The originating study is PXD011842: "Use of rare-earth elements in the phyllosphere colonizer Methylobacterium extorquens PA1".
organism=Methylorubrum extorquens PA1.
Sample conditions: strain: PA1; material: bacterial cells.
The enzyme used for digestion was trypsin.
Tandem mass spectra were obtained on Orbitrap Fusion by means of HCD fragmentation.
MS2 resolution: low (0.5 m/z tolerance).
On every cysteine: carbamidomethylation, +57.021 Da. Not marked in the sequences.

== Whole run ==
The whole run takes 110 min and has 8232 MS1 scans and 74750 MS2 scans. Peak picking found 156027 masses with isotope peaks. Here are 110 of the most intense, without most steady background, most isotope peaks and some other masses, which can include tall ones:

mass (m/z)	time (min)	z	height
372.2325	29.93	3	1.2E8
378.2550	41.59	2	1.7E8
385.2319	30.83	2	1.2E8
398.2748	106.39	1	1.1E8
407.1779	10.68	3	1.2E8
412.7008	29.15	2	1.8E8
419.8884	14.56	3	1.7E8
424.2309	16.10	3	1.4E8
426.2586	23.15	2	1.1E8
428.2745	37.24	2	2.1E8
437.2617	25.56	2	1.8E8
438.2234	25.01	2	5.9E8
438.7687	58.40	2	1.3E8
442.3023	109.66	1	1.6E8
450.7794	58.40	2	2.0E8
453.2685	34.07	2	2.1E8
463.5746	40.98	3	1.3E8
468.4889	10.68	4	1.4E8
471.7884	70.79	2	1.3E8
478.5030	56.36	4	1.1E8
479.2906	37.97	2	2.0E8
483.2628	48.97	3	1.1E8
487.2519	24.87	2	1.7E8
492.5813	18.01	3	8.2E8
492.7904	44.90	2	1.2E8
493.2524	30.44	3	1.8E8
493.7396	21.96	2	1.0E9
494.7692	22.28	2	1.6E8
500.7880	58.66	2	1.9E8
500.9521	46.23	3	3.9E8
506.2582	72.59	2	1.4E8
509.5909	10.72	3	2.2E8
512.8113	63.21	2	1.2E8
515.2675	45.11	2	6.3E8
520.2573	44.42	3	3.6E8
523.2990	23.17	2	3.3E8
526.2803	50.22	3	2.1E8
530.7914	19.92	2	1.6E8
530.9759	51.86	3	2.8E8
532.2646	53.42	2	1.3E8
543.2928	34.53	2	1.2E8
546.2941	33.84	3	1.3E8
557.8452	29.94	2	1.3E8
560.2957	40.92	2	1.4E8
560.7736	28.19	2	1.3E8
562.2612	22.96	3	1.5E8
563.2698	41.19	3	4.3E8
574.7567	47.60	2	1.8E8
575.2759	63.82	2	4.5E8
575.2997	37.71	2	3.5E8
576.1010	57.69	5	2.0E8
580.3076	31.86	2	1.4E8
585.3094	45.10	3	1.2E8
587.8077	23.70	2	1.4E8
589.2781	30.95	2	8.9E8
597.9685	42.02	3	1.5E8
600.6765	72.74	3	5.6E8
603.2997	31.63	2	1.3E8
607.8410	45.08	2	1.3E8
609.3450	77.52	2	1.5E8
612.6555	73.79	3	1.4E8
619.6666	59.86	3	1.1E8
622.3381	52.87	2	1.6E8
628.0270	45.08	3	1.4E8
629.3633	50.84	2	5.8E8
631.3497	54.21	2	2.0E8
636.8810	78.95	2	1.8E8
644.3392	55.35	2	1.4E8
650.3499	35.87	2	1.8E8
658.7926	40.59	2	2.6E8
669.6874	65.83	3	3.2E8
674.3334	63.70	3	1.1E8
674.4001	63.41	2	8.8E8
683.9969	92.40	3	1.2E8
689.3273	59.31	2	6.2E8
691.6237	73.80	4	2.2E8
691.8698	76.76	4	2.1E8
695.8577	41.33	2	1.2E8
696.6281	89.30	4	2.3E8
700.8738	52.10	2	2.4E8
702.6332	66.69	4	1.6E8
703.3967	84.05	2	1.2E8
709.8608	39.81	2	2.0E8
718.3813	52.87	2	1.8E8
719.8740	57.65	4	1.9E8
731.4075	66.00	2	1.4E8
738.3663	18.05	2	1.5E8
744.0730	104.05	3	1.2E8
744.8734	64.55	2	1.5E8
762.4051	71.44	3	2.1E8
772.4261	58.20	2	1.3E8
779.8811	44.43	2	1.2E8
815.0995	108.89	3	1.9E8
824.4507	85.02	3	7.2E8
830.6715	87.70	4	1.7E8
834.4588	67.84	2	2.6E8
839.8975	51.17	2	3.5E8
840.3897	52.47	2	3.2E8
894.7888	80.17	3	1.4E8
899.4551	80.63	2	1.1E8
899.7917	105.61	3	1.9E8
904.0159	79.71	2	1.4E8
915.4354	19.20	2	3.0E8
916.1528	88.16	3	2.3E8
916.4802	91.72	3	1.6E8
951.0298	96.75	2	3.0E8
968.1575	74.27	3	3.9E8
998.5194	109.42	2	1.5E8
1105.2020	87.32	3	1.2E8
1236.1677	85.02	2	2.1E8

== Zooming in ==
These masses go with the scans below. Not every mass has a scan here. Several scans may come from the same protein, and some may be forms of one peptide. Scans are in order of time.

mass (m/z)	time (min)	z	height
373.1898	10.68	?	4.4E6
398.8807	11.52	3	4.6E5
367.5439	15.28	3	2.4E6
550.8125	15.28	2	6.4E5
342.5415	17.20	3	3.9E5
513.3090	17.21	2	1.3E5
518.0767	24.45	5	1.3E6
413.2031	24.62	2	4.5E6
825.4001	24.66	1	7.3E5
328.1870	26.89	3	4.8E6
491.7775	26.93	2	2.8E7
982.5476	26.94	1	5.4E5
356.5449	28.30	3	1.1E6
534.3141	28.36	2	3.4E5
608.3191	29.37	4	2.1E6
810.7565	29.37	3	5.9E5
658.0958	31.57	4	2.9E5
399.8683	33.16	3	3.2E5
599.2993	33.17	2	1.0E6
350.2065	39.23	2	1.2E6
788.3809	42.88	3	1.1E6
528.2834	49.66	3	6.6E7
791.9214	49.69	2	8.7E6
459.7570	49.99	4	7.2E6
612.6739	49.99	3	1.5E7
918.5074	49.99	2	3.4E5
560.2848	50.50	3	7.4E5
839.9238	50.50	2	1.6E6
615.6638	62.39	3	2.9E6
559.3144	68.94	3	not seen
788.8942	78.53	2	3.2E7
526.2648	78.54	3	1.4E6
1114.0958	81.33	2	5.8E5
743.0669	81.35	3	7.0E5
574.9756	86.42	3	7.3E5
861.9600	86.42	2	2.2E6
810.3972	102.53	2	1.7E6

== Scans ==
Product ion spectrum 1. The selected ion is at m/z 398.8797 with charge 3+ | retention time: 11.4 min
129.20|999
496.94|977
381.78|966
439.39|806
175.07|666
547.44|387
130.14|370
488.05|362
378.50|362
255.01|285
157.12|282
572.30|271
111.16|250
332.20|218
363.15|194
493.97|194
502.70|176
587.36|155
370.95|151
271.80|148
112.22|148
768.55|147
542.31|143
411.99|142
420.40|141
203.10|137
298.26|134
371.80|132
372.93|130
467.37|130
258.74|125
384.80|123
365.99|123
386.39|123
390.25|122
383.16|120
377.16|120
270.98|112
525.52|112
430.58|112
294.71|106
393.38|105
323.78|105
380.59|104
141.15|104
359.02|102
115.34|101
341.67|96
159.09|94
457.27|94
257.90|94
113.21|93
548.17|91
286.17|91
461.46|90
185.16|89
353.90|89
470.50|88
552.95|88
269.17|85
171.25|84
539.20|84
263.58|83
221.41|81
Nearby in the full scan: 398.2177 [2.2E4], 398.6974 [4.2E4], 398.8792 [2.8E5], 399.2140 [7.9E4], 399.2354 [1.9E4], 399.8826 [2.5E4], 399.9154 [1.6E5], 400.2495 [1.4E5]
Call: TTDDVFKGRR
Confidence in the match: 0.99
Protein: Glutathione-dependent peroxiredoxin (BK022_06825, A0A1S1P7G3, Methylorubrum extorquens)
Assignments: 175.07 = y1, 332.20 = y5++, 381.78 = y6++, 439.39 = y7++, 496.94 = y8++, 547.44 = y9++, 203.10 = b2

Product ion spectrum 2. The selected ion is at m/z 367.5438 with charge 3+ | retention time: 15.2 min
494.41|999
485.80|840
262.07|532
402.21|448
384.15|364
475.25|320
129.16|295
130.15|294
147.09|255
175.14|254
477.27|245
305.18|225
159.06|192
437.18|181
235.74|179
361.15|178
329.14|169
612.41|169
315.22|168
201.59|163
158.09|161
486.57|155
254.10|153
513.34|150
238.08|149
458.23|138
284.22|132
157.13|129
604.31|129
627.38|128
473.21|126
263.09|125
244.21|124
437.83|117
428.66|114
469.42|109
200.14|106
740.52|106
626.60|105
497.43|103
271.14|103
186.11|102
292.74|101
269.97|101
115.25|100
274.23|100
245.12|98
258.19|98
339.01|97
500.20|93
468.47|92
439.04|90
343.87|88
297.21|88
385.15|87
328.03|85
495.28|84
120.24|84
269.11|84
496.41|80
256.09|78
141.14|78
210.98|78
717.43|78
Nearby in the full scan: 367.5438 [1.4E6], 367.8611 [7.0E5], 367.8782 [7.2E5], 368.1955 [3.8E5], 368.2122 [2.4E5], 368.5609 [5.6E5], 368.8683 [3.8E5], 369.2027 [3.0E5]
Call: LNRLENVSR
Confidence in the match: 0.99
Protein: Cell division coordinator CpoB (ybgF, A0AAX3WMS9, Methylorubrum extorquens)
Assignments: 175.14 = y1, 262.07 = y2, 361.15 = y3, 475.25 = y4, 238.08 = y4++, 604.31 = y5, 717.43 = y6, 437.18 = y7++, 494.41 = y8++, 384.15 = b3, 210.98 = b2-NH3, 385.15 = b3 isotope

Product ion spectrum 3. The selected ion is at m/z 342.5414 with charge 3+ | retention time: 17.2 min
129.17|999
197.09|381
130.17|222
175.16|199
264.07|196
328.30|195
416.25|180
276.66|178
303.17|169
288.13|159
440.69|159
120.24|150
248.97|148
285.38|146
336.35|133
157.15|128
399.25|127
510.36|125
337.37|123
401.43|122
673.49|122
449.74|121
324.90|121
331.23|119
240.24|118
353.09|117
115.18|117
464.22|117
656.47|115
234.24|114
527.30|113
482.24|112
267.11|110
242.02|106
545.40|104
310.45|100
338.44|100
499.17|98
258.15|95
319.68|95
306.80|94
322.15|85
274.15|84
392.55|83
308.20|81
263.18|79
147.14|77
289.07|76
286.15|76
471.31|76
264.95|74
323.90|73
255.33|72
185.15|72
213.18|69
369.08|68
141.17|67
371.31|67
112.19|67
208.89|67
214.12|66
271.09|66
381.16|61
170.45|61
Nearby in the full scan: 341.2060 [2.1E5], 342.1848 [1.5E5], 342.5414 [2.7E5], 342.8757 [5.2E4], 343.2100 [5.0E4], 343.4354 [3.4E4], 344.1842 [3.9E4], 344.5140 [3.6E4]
Call: [Gln->pyro-Glu]-QLKEQLRK
Confidence in the match: 0.99
Protein: Cell division coordinator CpoB (ybgF, A0AAX3WMS9, Methylorubrum extorquens)
Assignments: 147.14 = y1, 303.17 = y2, 416.25 = y3, 673.49 = y5, 401.43 = y6++, 112.19 = b1, 482.24 = b4, 129.17 = y1-H2O, 399.25 = y3-NH3, 197.09 = a2, 353.09 = b3 or b6-H2O++

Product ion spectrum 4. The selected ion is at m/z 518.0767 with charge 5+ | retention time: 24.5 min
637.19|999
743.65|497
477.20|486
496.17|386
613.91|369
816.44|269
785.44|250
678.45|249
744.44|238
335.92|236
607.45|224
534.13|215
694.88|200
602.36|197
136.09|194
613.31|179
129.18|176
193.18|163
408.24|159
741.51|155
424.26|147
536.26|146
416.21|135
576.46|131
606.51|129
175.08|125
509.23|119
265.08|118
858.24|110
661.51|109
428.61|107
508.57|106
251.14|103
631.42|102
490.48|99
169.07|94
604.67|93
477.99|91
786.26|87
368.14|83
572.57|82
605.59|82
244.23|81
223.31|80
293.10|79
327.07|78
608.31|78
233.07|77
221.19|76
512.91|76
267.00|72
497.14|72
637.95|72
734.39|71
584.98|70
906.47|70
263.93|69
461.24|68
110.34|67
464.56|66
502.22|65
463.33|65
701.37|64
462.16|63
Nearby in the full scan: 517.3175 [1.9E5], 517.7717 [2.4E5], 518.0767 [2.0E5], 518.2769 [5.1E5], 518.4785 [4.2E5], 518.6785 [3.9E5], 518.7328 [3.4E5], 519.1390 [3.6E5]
Call: KAPAPAAAPPSAAPYGTNPGEGRPGKR
Confidence in the match: 0.99
Protein: Cell division coordinator CpoB (ybgF, A0AAX3WMS9, Methylorubrum extorquens)
Assignments: 175.08 = y1, 613.31 = y5, 335.92 = y6++, 477.20 = y9++, 584.98 = y11++, 694.88 = y13++, 743.65 = y14++, 496.17 = y14+++, 858.24 = y17++, 572.57 = y17+++, 906.47 = y18++, 637.19 = y19+++, 368.14 = b4, 233.07 = b5++, 536.26 = b6, 607.45 = b7, 678.45 = b8, 136.09 = imm(Y), 608.31 = b7 isotope

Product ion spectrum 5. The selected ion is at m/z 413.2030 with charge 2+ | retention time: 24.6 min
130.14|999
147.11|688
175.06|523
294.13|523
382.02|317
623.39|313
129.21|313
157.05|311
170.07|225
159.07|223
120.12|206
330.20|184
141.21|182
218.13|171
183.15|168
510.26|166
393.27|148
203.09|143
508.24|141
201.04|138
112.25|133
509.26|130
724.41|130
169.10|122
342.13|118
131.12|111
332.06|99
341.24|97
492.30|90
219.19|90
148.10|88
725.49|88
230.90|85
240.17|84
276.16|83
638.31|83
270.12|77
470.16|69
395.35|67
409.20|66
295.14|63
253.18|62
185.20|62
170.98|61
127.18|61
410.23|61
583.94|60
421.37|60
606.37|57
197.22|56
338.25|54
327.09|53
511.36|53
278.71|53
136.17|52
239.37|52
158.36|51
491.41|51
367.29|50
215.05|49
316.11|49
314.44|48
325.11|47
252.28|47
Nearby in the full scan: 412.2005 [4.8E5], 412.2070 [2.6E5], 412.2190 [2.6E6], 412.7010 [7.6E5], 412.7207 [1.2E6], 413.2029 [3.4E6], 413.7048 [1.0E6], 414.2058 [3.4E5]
Call: TTDDVFK
Confidence in the match: 0.99
Protein: Glutathione-dependent peroxiredoxin (BK022_06825, A0A1S1P7G3, Methylorubrum extorquens)
Assignments: 147.11 = y1, 294.13 = y2, 393.27 = y3, 508.24 = y4, 623.39 = y5, 724.41 = y6, 203.09 = b2, 276.16 = y2-H2O, 606.37 = y5-NH3, 185.20 = b2-H2O, 175.06 = a2, 120.12 = imm(F)

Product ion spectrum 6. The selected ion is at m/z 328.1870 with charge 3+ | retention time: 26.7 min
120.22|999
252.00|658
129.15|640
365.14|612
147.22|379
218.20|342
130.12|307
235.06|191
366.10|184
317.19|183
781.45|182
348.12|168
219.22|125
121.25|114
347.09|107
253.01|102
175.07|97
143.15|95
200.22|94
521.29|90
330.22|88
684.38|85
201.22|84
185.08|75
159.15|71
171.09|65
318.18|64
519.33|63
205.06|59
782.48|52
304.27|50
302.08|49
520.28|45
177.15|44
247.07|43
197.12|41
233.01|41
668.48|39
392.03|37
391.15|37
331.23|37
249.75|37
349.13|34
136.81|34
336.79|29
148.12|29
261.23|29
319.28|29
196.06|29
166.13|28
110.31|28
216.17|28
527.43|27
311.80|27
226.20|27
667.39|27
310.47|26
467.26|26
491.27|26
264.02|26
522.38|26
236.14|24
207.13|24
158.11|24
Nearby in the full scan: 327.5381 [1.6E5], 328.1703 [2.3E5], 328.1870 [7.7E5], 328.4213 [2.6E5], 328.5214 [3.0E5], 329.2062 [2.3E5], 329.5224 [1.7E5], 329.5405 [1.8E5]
Call: NHLPGFVAK
Confidence in the match: 0.99
Protein: Glutathione-dependent peroxiredoxin (BK022_06825, A0A1S1P7G3, Methylorubrum extorquens)
Assignments: 147.22 = y1, 218.20 = y2, 317.19 = y3, 521.29 = y5, 261.23 = y5++, 252.00 = b2, 365.14 = b3, 519.33 = b5, 129.15 = y1-H2O, 200.22 = y2-H2O, 235.06 = b2-NH3, 347.09 = b3-H2O, 348.12 = b3-NH3, 120.22 = imm(F), 366.10 = b3 isotope, 522.38 = y5 isotope

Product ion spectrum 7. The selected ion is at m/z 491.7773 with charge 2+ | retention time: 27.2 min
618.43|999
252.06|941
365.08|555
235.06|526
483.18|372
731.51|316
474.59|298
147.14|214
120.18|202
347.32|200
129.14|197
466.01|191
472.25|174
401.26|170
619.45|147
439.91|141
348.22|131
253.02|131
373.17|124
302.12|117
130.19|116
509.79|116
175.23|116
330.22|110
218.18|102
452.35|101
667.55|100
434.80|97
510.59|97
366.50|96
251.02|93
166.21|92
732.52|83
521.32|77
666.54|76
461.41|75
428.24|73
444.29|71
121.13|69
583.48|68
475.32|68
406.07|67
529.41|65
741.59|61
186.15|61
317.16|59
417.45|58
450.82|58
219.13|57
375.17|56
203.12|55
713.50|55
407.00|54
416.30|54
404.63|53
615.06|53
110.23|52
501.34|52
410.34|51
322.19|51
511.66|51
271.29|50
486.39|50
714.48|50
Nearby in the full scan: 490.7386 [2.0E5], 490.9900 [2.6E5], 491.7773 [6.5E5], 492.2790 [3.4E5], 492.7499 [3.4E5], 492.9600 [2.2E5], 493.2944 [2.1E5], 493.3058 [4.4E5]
Same neutral mass as scan 6, in a different charge state and at about the same time. Shared peaks include that scan's b2, b3, y1, y2, y3 and y5.
Call: NHLPGFVAK
Confidence in the match: 0.99
Protein: Glutathione-dependent peroxiredoxin (BK022_06825, A0A1S1P7G3, Methylorubrum extorquens)
Assignments: 147.14 = y1, 218.18 = y2, 317.16 = y3, 521.32 = y5, 618.43 = y6, 731.51 = y7, 366.50 = y7++, 434.80 = y8++, 252.06 = b2, 365.08 = b3, 129.14 = y1-H2O, 713.50 = y7-H2O, 235.06 = b2-NH3, 444.29 = b4-H2O, 501.34 = b5-H2O, 483.18 = precursor-H2O++, 110.23 = imm(H), 120.18 = imm(F), 619.45 = y6 isotope, 732.52 = y7 isotope

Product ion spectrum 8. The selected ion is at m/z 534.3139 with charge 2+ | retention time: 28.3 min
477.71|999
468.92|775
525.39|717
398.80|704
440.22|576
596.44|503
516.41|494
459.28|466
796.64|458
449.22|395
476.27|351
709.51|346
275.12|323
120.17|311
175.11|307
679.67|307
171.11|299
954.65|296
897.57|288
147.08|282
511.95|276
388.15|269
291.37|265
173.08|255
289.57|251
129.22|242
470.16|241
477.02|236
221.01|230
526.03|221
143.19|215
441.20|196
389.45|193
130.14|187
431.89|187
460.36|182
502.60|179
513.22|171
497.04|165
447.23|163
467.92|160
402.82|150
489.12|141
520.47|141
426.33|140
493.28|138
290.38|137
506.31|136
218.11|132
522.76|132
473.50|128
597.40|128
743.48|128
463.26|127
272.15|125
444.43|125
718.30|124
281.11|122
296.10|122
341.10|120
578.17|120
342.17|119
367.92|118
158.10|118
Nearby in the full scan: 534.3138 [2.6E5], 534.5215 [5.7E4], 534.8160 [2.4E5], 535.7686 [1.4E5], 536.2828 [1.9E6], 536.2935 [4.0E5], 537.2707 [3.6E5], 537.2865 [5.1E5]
Call: LGTSLHALGAK
Confidence in the match: 0.99
Protein: Cell division coordinator CpoB (ybgF, A0AAX3WMS9, Methylorubrum extorquens)
Assignments: 147.08 = y1, 218.11 = y2, 275.12 = y3, 388.15 = y4, 459.28 = y5, 596.44 = y6, 709.51 = y7, 796.64 = y8, 398.80 = y8++, 897.57 = y9, 449.22 = y9++, 954.65 = y10, 477.71 = y10++, 171.11 = b2, 272.15 = b3, 129.22 = y1-H2O, 143.19 = a2, 525.39 = precursor-H2O++, 460.36 = y5 isotope, 597.40 = y6 isotope

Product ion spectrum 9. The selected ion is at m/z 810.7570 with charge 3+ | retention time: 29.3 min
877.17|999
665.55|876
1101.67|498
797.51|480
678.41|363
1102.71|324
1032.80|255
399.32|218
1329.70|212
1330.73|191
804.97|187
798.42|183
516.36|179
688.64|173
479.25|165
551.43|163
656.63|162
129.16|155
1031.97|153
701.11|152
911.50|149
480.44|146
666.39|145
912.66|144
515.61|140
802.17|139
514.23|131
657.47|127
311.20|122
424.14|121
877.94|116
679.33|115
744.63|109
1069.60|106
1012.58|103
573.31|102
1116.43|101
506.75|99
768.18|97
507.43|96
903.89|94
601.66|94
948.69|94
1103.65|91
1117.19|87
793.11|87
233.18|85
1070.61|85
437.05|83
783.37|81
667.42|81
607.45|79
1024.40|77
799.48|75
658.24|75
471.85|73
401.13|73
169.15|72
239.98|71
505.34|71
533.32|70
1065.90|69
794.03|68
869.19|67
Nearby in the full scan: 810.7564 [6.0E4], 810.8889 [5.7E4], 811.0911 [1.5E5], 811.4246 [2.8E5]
Against scan 4, the neutral mass is about 156.10 Da lighter. Shared peaks include scan 4's b5++, b7 and b8. Shifted by that mass, divided by the ion's charge: scan 4's y9++ to 399.32 (y8++ here), y14++ to 665.55 (y13++ here).
Call: KAPAPAAAPPSAAPYGTNPGEGRPGK
Confidence in the match: 0.99
Protein: Cell division coordinator CpoB (ybgF, A0AAX3WMS9, Methylorubrum extorquens)
Assignments: 514.23 = y5, 797.51 = y8, 399.32 = y8++, 911.50 = y9, 1012.58 = y10, 1069.60 = y11, 1329.70 = y13, 665.55 = y13++, 877.17 = y18++, 1031.97 = y22++, 688.64 = y22+++, 1116.43 = y24++, 744.63 = y24+++, 768.18 = y25+++, 233.18 = b5++, 607.45 = b7, 678.41 = b8, 437.05 = b10++, 1101.67 = b13, 551.43 = b13++, 1065.90 = b23++, 129.16 = y1-H2O, 701.11 = y14++ or b16-H2O++, 804.97 = precursor-H2O+++, 679.33 = b8 isotope, 798.42 = y8 isotope, 1070.61 = y11 isotope, 1102.71 = b13 isotope, 1330.73 = y13 isotope

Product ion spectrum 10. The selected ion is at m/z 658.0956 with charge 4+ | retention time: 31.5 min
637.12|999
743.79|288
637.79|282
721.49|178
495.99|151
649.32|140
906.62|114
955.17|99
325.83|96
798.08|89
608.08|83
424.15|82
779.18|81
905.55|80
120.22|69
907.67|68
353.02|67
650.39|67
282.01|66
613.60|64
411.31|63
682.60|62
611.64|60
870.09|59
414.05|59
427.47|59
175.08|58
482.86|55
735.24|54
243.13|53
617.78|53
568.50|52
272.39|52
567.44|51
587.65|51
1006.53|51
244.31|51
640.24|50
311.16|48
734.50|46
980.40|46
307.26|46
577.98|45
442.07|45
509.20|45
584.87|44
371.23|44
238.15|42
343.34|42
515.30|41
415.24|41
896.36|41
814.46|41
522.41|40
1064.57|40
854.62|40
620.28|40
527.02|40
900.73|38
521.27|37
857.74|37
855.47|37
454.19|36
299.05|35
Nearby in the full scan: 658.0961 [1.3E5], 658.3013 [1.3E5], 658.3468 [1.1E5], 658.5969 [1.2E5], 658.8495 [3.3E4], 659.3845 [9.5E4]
Relative to scan 4, the neutral mass is about 43.01 Da heavier. Recurring here: scan 4's y1, y14++, y14+++, y18++ and y19+++. Shifted by that mass: scan 4's b4 to 411.31, b8 to 721.49.
Call: K[Carbamyl]APAPAAAPPSAAPYGTNPGEGRPGKR
Confidence in the match: 0.65
Not ruled out: [Carbamyl]-KAPAPAAAPPSAAPYGTNPGEGRPGKR [0.20]; anything else [0.15]
Protein: Cell division coordinator CpoB (ybgF, A0AAX3WMS9, Methylorubrum extorquens)
Assignments for the first candidate: 175.08 = y1, 743.79 = y14++, 495.99 = y14+++, 779.18 = y15++, 906.62 = y18++, 955.17 = y19++, 637.12 = y19+++, 243.13 = b2, 411.31 = b4, 325.83 = b7++, 721.49 = b8

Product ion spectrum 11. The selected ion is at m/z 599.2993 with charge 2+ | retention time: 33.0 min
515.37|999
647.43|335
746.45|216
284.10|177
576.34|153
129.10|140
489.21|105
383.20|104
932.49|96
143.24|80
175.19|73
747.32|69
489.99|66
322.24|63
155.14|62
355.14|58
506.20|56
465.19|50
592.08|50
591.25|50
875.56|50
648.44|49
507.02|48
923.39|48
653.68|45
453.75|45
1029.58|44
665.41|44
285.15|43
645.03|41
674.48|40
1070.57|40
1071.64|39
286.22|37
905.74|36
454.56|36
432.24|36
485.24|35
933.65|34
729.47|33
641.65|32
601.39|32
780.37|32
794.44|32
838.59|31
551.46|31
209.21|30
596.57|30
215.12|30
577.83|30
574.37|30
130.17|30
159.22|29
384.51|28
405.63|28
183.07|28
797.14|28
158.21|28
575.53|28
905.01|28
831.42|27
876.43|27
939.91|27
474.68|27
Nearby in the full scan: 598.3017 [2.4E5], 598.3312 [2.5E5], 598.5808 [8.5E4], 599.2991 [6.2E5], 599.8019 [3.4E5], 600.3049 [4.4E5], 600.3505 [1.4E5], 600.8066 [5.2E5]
Call: KFQEDVEFR
Confidence in the match: 0.99
Protein: Cell division coordinator CpoB (ybgF, A0AAX3WMS9, Methylorubrum extorquens)
Assignments: 175.19 = y1, 322.24 = y2, 665.41 = y5, 794.44 = y6, 158.21 = y1-NH3, 647.43 = y5-H2O, 515.37 = b4-H2O, 729.47 = b6-H2O

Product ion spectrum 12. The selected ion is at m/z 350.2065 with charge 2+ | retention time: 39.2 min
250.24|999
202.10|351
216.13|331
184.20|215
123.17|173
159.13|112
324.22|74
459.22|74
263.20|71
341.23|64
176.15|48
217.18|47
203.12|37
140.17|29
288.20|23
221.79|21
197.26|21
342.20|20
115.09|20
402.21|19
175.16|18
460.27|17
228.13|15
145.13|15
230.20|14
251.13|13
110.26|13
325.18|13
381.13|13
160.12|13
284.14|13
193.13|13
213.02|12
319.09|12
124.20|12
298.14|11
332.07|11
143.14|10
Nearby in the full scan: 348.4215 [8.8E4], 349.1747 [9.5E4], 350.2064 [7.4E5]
Call: not identified

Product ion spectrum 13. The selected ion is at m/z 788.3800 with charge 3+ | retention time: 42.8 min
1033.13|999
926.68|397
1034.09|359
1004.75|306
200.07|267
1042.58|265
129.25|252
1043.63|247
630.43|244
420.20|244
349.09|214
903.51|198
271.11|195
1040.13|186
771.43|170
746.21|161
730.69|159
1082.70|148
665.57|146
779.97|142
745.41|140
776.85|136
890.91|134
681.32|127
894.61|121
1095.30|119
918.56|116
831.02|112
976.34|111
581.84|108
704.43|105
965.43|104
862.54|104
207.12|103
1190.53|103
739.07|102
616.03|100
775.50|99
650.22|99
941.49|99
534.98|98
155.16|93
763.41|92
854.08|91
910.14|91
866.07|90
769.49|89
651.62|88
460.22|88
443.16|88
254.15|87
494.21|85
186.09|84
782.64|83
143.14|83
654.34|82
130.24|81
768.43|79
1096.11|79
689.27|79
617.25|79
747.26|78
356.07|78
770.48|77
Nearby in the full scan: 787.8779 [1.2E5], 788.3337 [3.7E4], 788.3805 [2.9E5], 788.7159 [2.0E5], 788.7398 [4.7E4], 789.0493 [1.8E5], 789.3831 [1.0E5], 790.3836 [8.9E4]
Call: GAAVGGVAGHMAGHGVMGAAAGCALGR
Confidence in the match: 0.50
Not ruled out: GAAVGGVAGHMAGHGVMGAAAGCAIGR [0.50]
Protein: 17 kDa surface antigen (KEC54_01290, A0AAX3WIS2, Methylorubrum extorquens)
Assignments for the first candidate: 704.43 = y7, 775.50 = y8, 903.51 = y10, 1190.53 = y13, 862.54 = y18++, 890.91 = y19++, 926.68 = y20++, 976.34 = y21++, 1004.75 = y22++, 1033.13 = y23++, 689.27 = y23+++, 1082.70 = y24++, 769.49 = y26+++, 129.25 = b2, 200.07 = b3, 356.07 = b5, 616.03 = b15++, 665.57 = b16++, 866.07 = b21++, 894.61 = b22++, 650.22 = b23+++, 1095.30 = b26++, 494.21 = b7-H2O, 965.43 = b23-H2O++, 730.69 = b26+++ or b17++, 782.64 = precursor-H2O+++

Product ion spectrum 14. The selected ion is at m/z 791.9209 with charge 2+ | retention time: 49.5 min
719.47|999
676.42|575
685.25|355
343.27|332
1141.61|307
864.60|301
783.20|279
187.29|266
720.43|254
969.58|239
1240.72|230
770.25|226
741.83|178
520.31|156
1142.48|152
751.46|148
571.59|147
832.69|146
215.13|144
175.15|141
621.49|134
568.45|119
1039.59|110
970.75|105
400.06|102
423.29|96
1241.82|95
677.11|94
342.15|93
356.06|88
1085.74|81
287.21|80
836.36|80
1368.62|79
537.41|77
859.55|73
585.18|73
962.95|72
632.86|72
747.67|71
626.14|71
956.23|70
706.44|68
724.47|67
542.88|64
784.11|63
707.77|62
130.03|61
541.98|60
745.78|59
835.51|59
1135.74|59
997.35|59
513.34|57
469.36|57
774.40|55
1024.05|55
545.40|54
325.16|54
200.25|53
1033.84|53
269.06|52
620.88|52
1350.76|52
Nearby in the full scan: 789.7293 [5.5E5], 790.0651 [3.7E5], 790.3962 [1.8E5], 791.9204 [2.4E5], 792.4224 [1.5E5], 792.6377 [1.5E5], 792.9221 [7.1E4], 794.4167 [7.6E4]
Call: TIQVGDHLPQATFR
Confidence in the match: 0.99
Protein: Glutathione-dependent peroxiredoxin (BK022_06825, A0A1S1P7G3, Methylorubrum extorquens)
Assignments: 175.15 = y1, 423.29 = y3, 719.47 = y6, 832.69 = y7, 969.58 = y8, 542.88 = y9++, 1141.61 = y10, 571.59 = y10++, 1240.72 = y11, 620.88 = y11++, 1368.62 = y12, 685.25 = y12++, 215.13 = b2, 343.27 = b3, 751.46 = b7, 864.60 = b8, 545.40 = b10++, 1350.76 = y12-H2O, 325.16 = b3-H2O, 187.29 = a2, 783.20 = precursor-H2O++, 720.43 = y6 isotope, 970.75 = y8 isotope, 1142.48 = y10 isotope, 1241.82 = y11 isotope

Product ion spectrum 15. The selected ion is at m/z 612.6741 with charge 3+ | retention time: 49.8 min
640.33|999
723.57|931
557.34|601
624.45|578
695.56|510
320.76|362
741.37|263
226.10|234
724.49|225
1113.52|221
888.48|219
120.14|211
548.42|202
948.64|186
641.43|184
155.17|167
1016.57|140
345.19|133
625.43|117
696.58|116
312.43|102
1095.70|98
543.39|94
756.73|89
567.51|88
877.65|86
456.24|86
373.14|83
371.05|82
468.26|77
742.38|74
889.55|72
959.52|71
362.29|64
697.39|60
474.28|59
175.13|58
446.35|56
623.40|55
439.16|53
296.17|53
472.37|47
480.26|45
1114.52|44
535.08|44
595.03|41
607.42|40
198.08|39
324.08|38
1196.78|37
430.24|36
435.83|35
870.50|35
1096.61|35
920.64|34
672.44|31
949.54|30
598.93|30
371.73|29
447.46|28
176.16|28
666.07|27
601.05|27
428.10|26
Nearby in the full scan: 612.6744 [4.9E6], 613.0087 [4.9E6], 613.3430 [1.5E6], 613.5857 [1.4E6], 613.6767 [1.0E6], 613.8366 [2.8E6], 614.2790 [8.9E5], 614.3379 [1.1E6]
Call: RVVLVGVPGAFTPACHR
Confidence in the match: 0.99
Protein: Glutathione-dependent peroxiredoxin (BK022_06825, A0A1S1P7G3, Methylorubrum extorquens)
Assignments: 175.13 = y1, 472.37 = y3, 543.39 = y4, 640.33 = y5, 741.37 = y6, 888.48 = y7, 959.52 = y8, 480.26 = y8++, 1016.57 = y9, 1113.52 = y10, 557.34 = y10++, 468.26 = b4, 567.51 = b5, 624.45 = b6, 723.57 = b7, 877.65 = b9, 948.64 = b10, 1095.70 = b11, 1196.78 = b12, 598.93 = b12++, 623.40 = y5-NH3, 870.50 = y7-H2O, 695.56 = a7, 320.76 = y8+++ or y5++, 548.42 = b11++ or y10-H2O++, 120.14 = imm(F), 625.43 = b6 isotope, 641.43 = y5 isotope, 724.49 = b7 isotope, 742.38 = y6 isotope, 889.55 = y7 isotope, 949.54 = b10 isotope, 1096.61 = b11 isotope, 1114.52 = y10 isotope

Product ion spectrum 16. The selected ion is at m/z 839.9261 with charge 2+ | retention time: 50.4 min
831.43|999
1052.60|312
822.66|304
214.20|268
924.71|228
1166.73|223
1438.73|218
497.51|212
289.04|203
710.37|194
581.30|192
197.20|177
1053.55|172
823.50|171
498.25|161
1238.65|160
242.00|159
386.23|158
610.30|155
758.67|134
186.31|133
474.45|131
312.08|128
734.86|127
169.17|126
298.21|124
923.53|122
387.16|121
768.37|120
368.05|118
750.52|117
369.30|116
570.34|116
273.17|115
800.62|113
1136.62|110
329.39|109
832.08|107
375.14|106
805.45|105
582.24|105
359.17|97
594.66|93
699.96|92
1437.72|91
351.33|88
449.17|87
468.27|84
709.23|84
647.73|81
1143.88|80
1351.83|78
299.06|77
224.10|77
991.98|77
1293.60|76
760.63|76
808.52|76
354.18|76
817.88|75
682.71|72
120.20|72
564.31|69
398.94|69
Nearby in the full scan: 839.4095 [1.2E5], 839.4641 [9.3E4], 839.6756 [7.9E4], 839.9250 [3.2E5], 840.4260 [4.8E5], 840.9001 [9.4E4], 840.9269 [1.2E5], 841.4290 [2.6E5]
Call: QLSGQIETLQYENR
Confidence in the match: 0.99
Protein: Cell division coordinator CpoB (ybgF, A0AAX3WMS9, Methylorubrum extorquens)
Assignments: 289.04 = y2, 581.30 = y4, 709.23 = y5, 822.66 = y6, 923.53 = y7, 1052.60 = y8, 1293.60 = y10, 1437.72 = y12, 242.00 = b2, 329.39 = b3, 386.23 = b4, 564.31 = y4-NH3, 805.45 = y6-NH3, 224.10 = b2-H2O, 312.08 = b3-NH3, 368.05 = b4-H2O, 610.30 = b6-NH3, 214.20 = a2, 823.50 = y6 isotope, 1053.55 = y8 isotope

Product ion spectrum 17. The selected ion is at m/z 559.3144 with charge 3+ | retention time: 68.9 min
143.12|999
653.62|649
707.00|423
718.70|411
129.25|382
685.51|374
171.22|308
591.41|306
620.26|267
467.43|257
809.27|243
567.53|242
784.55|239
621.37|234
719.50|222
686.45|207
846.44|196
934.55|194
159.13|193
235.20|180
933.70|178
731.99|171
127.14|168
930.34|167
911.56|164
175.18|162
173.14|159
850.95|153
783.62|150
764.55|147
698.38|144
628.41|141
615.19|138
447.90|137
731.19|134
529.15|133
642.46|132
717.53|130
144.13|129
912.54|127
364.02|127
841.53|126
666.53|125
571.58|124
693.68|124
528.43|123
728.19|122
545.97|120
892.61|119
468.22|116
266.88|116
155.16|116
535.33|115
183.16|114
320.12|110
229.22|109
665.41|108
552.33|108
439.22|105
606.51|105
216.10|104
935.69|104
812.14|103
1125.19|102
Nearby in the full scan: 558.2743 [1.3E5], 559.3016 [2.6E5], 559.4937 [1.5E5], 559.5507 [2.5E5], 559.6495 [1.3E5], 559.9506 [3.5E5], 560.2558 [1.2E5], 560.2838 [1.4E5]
Call: ATHELLVQVGGPWLR
Confidence in the match: 0.99
Protein: Cyclic nucleotide-binding protein (BK022_10185, A0A1S1P6Q6, Methylorubrum extorquens)
Assignments: 175.18 = y1, 628.41 = y5, 685.51 = y6, 784.55 = y7, 173.14 = b2, 439.22 = b4, 552.33 = b5, 665.41 = b6, 764.55 = b7, 892.61 = b8, 155.16 = b2-H2O, 159.13 = imm(W), 686.45 = y6 isotope

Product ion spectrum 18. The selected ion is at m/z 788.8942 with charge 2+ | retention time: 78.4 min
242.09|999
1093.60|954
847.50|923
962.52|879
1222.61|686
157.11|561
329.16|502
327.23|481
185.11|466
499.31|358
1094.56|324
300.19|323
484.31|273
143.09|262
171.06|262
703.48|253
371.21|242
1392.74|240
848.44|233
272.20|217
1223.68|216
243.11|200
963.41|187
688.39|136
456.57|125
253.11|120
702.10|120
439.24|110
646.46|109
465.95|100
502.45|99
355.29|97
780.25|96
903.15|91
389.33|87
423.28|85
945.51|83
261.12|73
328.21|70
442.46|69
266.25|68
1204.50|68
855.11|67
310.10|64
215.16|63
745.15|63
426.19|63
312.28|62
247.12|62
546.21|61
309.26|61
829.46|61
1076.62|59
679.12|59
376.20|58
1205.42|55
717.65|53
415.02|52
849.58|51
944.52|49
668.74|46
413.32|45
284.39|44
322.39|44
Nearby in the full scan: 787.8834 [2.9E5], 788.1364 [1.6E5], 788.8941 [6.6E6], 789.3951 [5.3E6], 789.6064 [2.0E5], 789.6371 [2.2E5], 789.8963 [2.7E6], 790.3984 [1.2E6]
Call: AIGLEMDGSGFGLGPR
Confidence in the match: 0.99
Protein: Glutathione-dependent peroxiredoxin (BK022_06825, A0A1S1P7G3, Methylorubrum extorquens)
Assignments: 272.20 = y2, 329.16 = y3, 442.46 = y4, 499.31 = y5, 646.46 = y6, 703.48 = y7, 847.50 = y9, 962.52 = y10, 1093.60 = y11, 1222.61 = y12, 1392.74 = y14, 185.11 = b2, 242.09 = b3, 355.29 = b4, 484.31 = b5, 312.28 = y3-NH3, 829.46 = y9-H2O, 944.52 = y10-H2O, 945.51 = y10-NH3, 1076.62 = y11-NH3, 1204.50 = y12-H2O, 327.23 = a4, 157.11 = a2 or y1-H2O, 780.25 = precursor-H2O++, 848.44 = y9 isotope, 963.41 = y10 isotope, 1094.56 = y11 isotope, 1205.42 = y12-H2O isotope, 1223.68 = y12 isotope

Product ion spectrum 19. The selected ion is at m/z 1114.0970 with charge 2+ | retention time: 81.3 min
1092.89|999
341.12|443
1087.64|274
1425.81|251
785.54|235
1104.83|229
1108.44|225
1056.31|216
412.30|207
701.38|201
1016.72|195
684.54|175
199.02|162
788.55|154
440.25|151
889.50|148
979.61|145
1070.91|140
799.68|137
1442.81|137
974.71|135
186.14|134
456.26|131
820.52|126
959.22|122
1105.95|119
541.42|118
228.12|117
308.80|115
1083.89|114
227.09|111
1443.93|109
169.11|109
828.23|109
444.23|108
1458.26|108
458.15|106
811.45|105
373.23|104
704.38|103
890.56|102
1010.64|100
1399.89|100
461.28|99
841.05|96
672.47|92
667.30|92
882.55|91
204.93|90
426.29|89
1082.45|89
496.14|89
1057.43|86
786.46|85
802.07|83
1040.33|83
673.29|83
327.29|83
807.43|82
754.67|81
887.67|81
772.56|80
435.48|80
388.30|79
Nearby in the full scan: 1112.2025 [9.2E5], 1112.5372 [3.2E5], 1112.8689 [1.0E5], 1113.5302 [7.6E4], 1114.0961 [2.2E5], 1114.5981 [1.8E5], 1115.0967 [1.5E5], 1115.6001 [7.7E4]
Call: ILNVEDTPSK[Carbamyl]AEVSGAEALLK
Confidence in the match: 0.90
Protein: Glutathione-dependent peroxiredoxin (BK022_06825, A0A1S1P7G3, Methylorubrum extorquens)
Assignments: 373.23 = y3, 444.23 = y4, 701.38 = y7, 788.55 = y8, 887.67 = y9, 1016.72 = y10, 1087.64 = y11, 1442.81 = y14, 772.56 = y15++, 227.09 = b2, 341.12 = b3, 440.25 = b4, 785.54 = b7, 882.55 = b8, 426.29 = y4-H2O, 1425.81 = y14-NH3, 667.30 = b6-NH3, 199.02 = a2, 412.30 = a4, 541.42 = a5, 684.54 = b6 or y7-NH3, 786.46 = b7 isotope, 1443.93 = y14 isotope

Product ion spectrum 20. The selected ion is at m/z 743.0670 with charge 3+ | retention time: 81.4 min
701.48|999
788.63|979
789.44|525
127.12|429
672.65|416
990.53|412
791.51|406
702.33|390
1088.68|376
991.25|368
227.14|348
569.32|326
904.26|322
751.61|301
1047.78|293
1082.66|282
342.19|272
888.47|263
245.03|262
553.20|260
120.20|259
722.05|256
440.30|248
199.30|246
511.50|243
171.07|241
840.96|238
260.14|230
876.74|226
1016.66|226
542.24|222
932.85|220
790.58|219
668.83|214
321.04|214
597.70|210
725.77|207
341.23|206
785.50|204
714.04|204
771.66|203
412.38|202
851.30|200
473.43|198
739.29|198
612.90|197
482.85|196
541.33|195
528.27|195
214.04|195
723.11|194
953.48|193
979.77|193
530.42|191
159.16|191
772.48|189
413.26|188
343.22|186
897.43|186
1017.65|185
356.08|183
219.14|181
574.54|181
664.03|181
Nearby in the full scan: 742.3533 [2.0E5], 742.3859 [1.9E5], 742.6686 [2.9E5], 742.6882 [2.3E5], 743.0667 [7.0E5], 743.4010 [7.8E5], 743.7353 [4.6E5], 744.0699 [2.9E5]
Same neutral mass as scan 19, in a different charge state and at about the same time. Shared peaks include scan 19's b2, b3, b4, b7, y7, y8 and y10.
Call: ILNVEDTPSK[Carbamyl]AEVSGAEALLK
Confidence in the match: 0.85
Not ruled out: anything else [0.15]
Protein: Glutathione-dependent peroxiredoxin (BK022_06825, A0A1S1P7G3, Methylorubrum extorquens)
Assignments: 260.14 = y2, 701.48 = y7, 788.63 = y8, 1016.66 = y10, 722.05 = y14++, 227.14 = b2, 341.23 = b3, 440.30 = b4, 569.32 = b5, 785.50 = b7, 541.33 = a5, 702.33 = y7 isotope, 789.44 = y8 isotope, 1017.65 = y10 isotope

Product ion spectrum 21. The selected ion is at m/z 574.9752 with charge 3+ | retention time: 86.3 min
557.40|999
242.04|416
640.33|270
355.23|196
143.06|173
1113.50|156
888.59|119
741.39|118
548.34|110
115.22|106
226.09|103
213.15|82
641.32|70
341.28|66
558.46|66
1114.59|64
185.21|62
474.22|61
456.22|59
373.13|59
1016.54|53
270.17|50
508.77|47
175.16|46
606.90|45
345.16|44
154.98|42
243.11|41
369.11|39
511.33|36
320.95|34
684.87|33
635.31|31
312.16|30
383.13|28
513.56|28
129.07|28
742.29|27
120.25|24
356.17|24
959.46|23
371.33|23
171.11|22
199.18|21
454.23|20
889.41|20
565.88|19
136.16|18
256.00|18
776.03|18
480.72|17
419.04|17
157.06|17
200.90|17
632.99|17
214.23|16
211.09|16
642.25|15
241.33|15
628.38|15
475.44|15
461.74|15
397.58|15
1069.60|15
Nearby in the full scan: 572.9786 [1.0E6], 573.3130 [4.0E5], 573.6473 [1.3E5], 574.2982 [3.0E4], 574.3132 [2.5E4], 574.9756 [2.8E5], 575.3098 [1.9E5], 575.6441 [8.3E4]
Against scan 15, this peptide measures about 113.10 Da lighter. Shared peaks include scan 15's y1, y5, y6, y7, y8, y9, y10 and y10++. Moved by the same mass: scan 15's b4 to 355.23 (b3 here), b6 to 511.33 (b5 here).
Call: [Carbamyl]-VVLVGVPGAFTPACHR
Confidence in the match: 0.90
Protein: Glutathione-dependent peroxiredoxin (BK022_06825, A0A1S1P7G3, Methylorubrum extorquens)
Assignments: 175.16 = y1, 312.16 = y2, 640.33 = y5, 741.39 = y6, 371.33 = y6++, 888.59 = y7, 959.46 = y8, 1016.54 = y9, 508.77 = y9++, 1113.50 = y10, 557.40 = y10++, 606.90 = y11++, 635.31 = y12++, 684.87 = y13++, 143.06 = b1, 242.04 = b2, 355.23 = b3, 511.33 = b5, 548.34 = y10-H2O++, 115.22 = a1, 120.25 = imm(F), 356.17 = b3 isotope, 641.32 = y5 isotope, 742.29 = y6 isotope, 889.41 = y7 isotope, 1114.59 = y10 isotope

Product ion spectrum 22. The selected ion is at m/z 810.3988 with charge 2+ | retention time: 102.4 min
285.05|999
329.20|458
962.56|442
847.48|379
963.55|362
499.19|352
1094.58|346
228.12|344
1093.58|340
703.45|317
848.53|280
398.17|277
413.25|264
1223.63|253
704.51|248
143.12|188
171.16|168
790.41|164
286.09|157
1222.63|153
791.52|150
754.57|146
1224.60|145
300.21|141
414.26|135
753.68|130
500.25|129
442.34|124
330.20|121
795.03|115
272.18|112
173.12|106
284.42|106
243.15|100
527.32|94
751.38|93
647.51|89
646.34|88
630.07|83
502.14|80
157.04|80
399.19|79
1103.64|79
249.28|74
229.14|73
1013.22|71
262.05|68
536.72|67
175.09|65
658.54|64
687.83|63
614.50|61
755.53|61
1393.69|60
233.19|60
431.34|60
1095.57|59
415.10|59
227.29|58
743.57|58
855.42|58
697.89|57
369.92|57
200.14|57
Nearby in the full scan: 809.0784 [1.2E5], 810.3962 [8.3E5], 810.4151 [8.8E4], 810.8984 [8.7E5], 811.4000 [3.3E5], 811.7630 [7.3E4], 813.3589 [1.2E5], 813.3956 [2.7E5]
Compared with scan 18, this peptide measures about 43.01 Da heavier. Recurring here: that scan's y4, y5, y6, y7, y9, y10, y11 and y12. Moved by the same mass: scan 18's b2 to 228.12, b3 to 285.05, b4 to 398.17, b5 to 527.32.
Call: [Carbamyl]-AIGLEMDGSGFGLGPR
Confidence in the match: 0.85
Not ruled out: anything else [0.15]
Protein: Glutathione-dependent peroxiredoxin (BK022_06825, A0A1S1P7G3, Methylorubrum extorquens)
Assignments: 175.09 = y1, 272.18 = y2, 329.20 = y3, 442.34 = y4, 499.19 = y5, 646.34 = y6, 703.45 = y7, 790.41 = y8, 847.48 = y9, 962.56 = y10, 1093.58 = y11, 1222.63 = y12, 753.68 = y15++, 228.12 = b2, 285.05 = b3, 398.17 = b4, 527.32 = b5, 658.54 = b6, 157.04 = y1-H2O, 687.83 = y14-H2O++, 1103.64 = b11-H2O, 200.14 = a2, 399.19 = b4 isotope, 500.25 = y5 isotope

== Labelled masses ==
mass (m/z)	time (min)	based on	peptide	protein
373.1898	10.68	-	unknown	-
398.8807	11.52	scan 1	TTDDVFKGRR	Glutathione-dependent peroxiredoxin (A0A1S1P7G3)
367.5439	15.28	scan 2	LNRLENVSR	ybgF
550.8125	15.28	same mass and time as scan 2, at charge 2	LNRLENVSR	ybgF
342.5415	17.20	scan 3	[Gln->pyro-Glu]-QLKEQLRK	ybgF
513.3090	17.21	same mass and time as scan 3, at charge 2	[Gln->pyro-Glu]-QLKEQLRK	ybgF
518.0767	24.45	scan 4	KAPAPAAAPPSAAPYGTNPGEGRPGKR	ybgF
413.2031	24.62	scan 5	TTDDVFK	Glutathione-dependent peroxiredoxin (A0A1S1P7G3)
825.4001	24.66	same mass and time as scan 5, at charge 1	TTDDVFK	Glutathione-dependent peroxiredoxin (A0A1S1P7G3)
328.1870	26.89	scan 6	NHLPGFVAK	Glutathione-dependent peroxiredoxin (A0A1S1P7G3)
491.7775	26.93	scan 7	NHLPGFVAK	Glutathione-dependent peroxiredoxin (A0A1S1P7G3)
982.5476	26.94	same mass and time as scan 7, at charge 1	NHLPGFVAK	Glutathione-dependent peroxiredoxin (A0A1S1P7G3)
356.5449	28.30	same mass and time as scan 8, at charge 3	LGTSLHALGAK	ybgF
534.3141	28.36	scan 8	LGTSLHALGAK	ybgF
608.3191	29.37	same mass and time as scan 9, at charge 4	KAPAPAAAPPSAAPYGTNPGEGRPGK	ybgF
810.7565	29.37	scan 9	KAPAPAAAPPSAAPYGTNPGEGRPGK	ybgF
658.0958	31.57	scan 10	K[Carbamyl]APAPAAAPPSAAPYGTNPGEGRPGKR (site uncertain)	ybgF
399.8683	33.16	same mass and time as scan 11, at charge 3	KFQEDVEFR	ybgF
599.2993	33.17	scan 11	KFQEDVEFR	ybgF
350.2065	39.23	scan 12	unknown	-
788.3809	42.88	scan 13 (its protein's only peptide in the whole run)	GAAVGGVAGHMAGHGVMGAAAGCALGR (I or L uncertain)	17 kDa surface antigen (A0AAX3WIS2) (rests on one peptide)
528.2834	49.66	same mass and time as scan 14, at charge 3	TIQVGDHLPQATFR	Glutathione-dependent peroxiredoxin (A0A1S1P7G3)
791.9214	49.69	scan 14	TIQVGDHLPQATFR	Glutathione-dependent peroxiredoxin (A0A1S1P7G3)
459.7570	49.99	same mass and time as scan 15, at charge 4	RVVLVGVPGAFTPACHR	Glutathione-dependent peroxiredoxin (A0A1S1P7G3)
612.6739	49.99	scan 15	RVVLVGVPGAFTPACHR	Glutathione-dependent peroxiredoxin (A0A1S1P7G3)
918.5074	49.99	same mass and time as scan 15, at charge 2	RVVLVGVPGAFTPACHR	Glutathione-dependent peroxiredoxin (A0A1S1P7G3)
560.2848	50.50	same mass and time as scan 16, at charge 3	QLSGQIETLQYENR	ybgF
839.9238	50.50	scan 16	QLSGQIETLQYENR	ybgF
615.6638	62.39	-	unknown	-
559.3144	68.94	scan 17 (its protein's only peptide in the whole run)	ATHELLVQVGGPWLR	Cyclic nucleotide-binding protein (A0A1S1P6Q6) (rests on one peptide)
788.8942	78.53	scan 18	AIGLEMDGSGFGLGPR	Glutathione-dependent peroxiredoxin (A0A1S1P7G3)
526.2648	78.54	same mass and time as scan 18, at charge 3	AIGLEMDGSGFGLGPR	Glutathione-dependent peroxiredoxin (A0A1S1P7G3)
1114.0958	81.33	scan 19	ILNVEDTPSK[Carbamyl]AEVSGAEALLK	Glutathione-dependent peroxiredoxin (A0A1S1P7G3)
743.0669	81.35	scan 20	ILNVEDTPSK[Carbamyl]AEVSGAEALLK	Glutathione-dependent peroxiredoxin (A0A1S1P7G3)
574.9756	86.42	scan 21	[Carbamyl]-VVLVGVPGAFTPACHR	Glutathione-dependent peroxiredoxin (A0A1S1P7G3)
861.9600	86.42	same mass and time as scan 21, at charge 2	[Carbamyl]-VVLVGVPGAFTPACHR	Glutathione-dependent peroxiredoxin (A0A1S1P7G3)
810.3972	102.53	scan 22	[Carbamyl]-AIGLEMDGSGFGLGPR	Glutathione-dependent peroxiredoxin (A0A1S1P7G3)

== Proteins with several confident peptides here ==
- Scans 1, 5, 6, 7, 14, 15, 18, 19, 20, 21 and 22: 8 peptides of Glutathione-dependent peroxiredoxin (BK022_06825, A0A1S1P7G3, Methylorubrum extorquens). These scans cover residues 2-15, 26-60, 108-123 and 138-158 of its 160 residues.
- Scans 2, 3, 4, 8, 9, 10, 11 and 16: 7 peptides of Cell division coordinator CpoB (ybgF, A0AAX3WMS9, Methylorubrum extorquens). These scans cover residues 35-73, 87-113 and 295-305 of its 341 residues.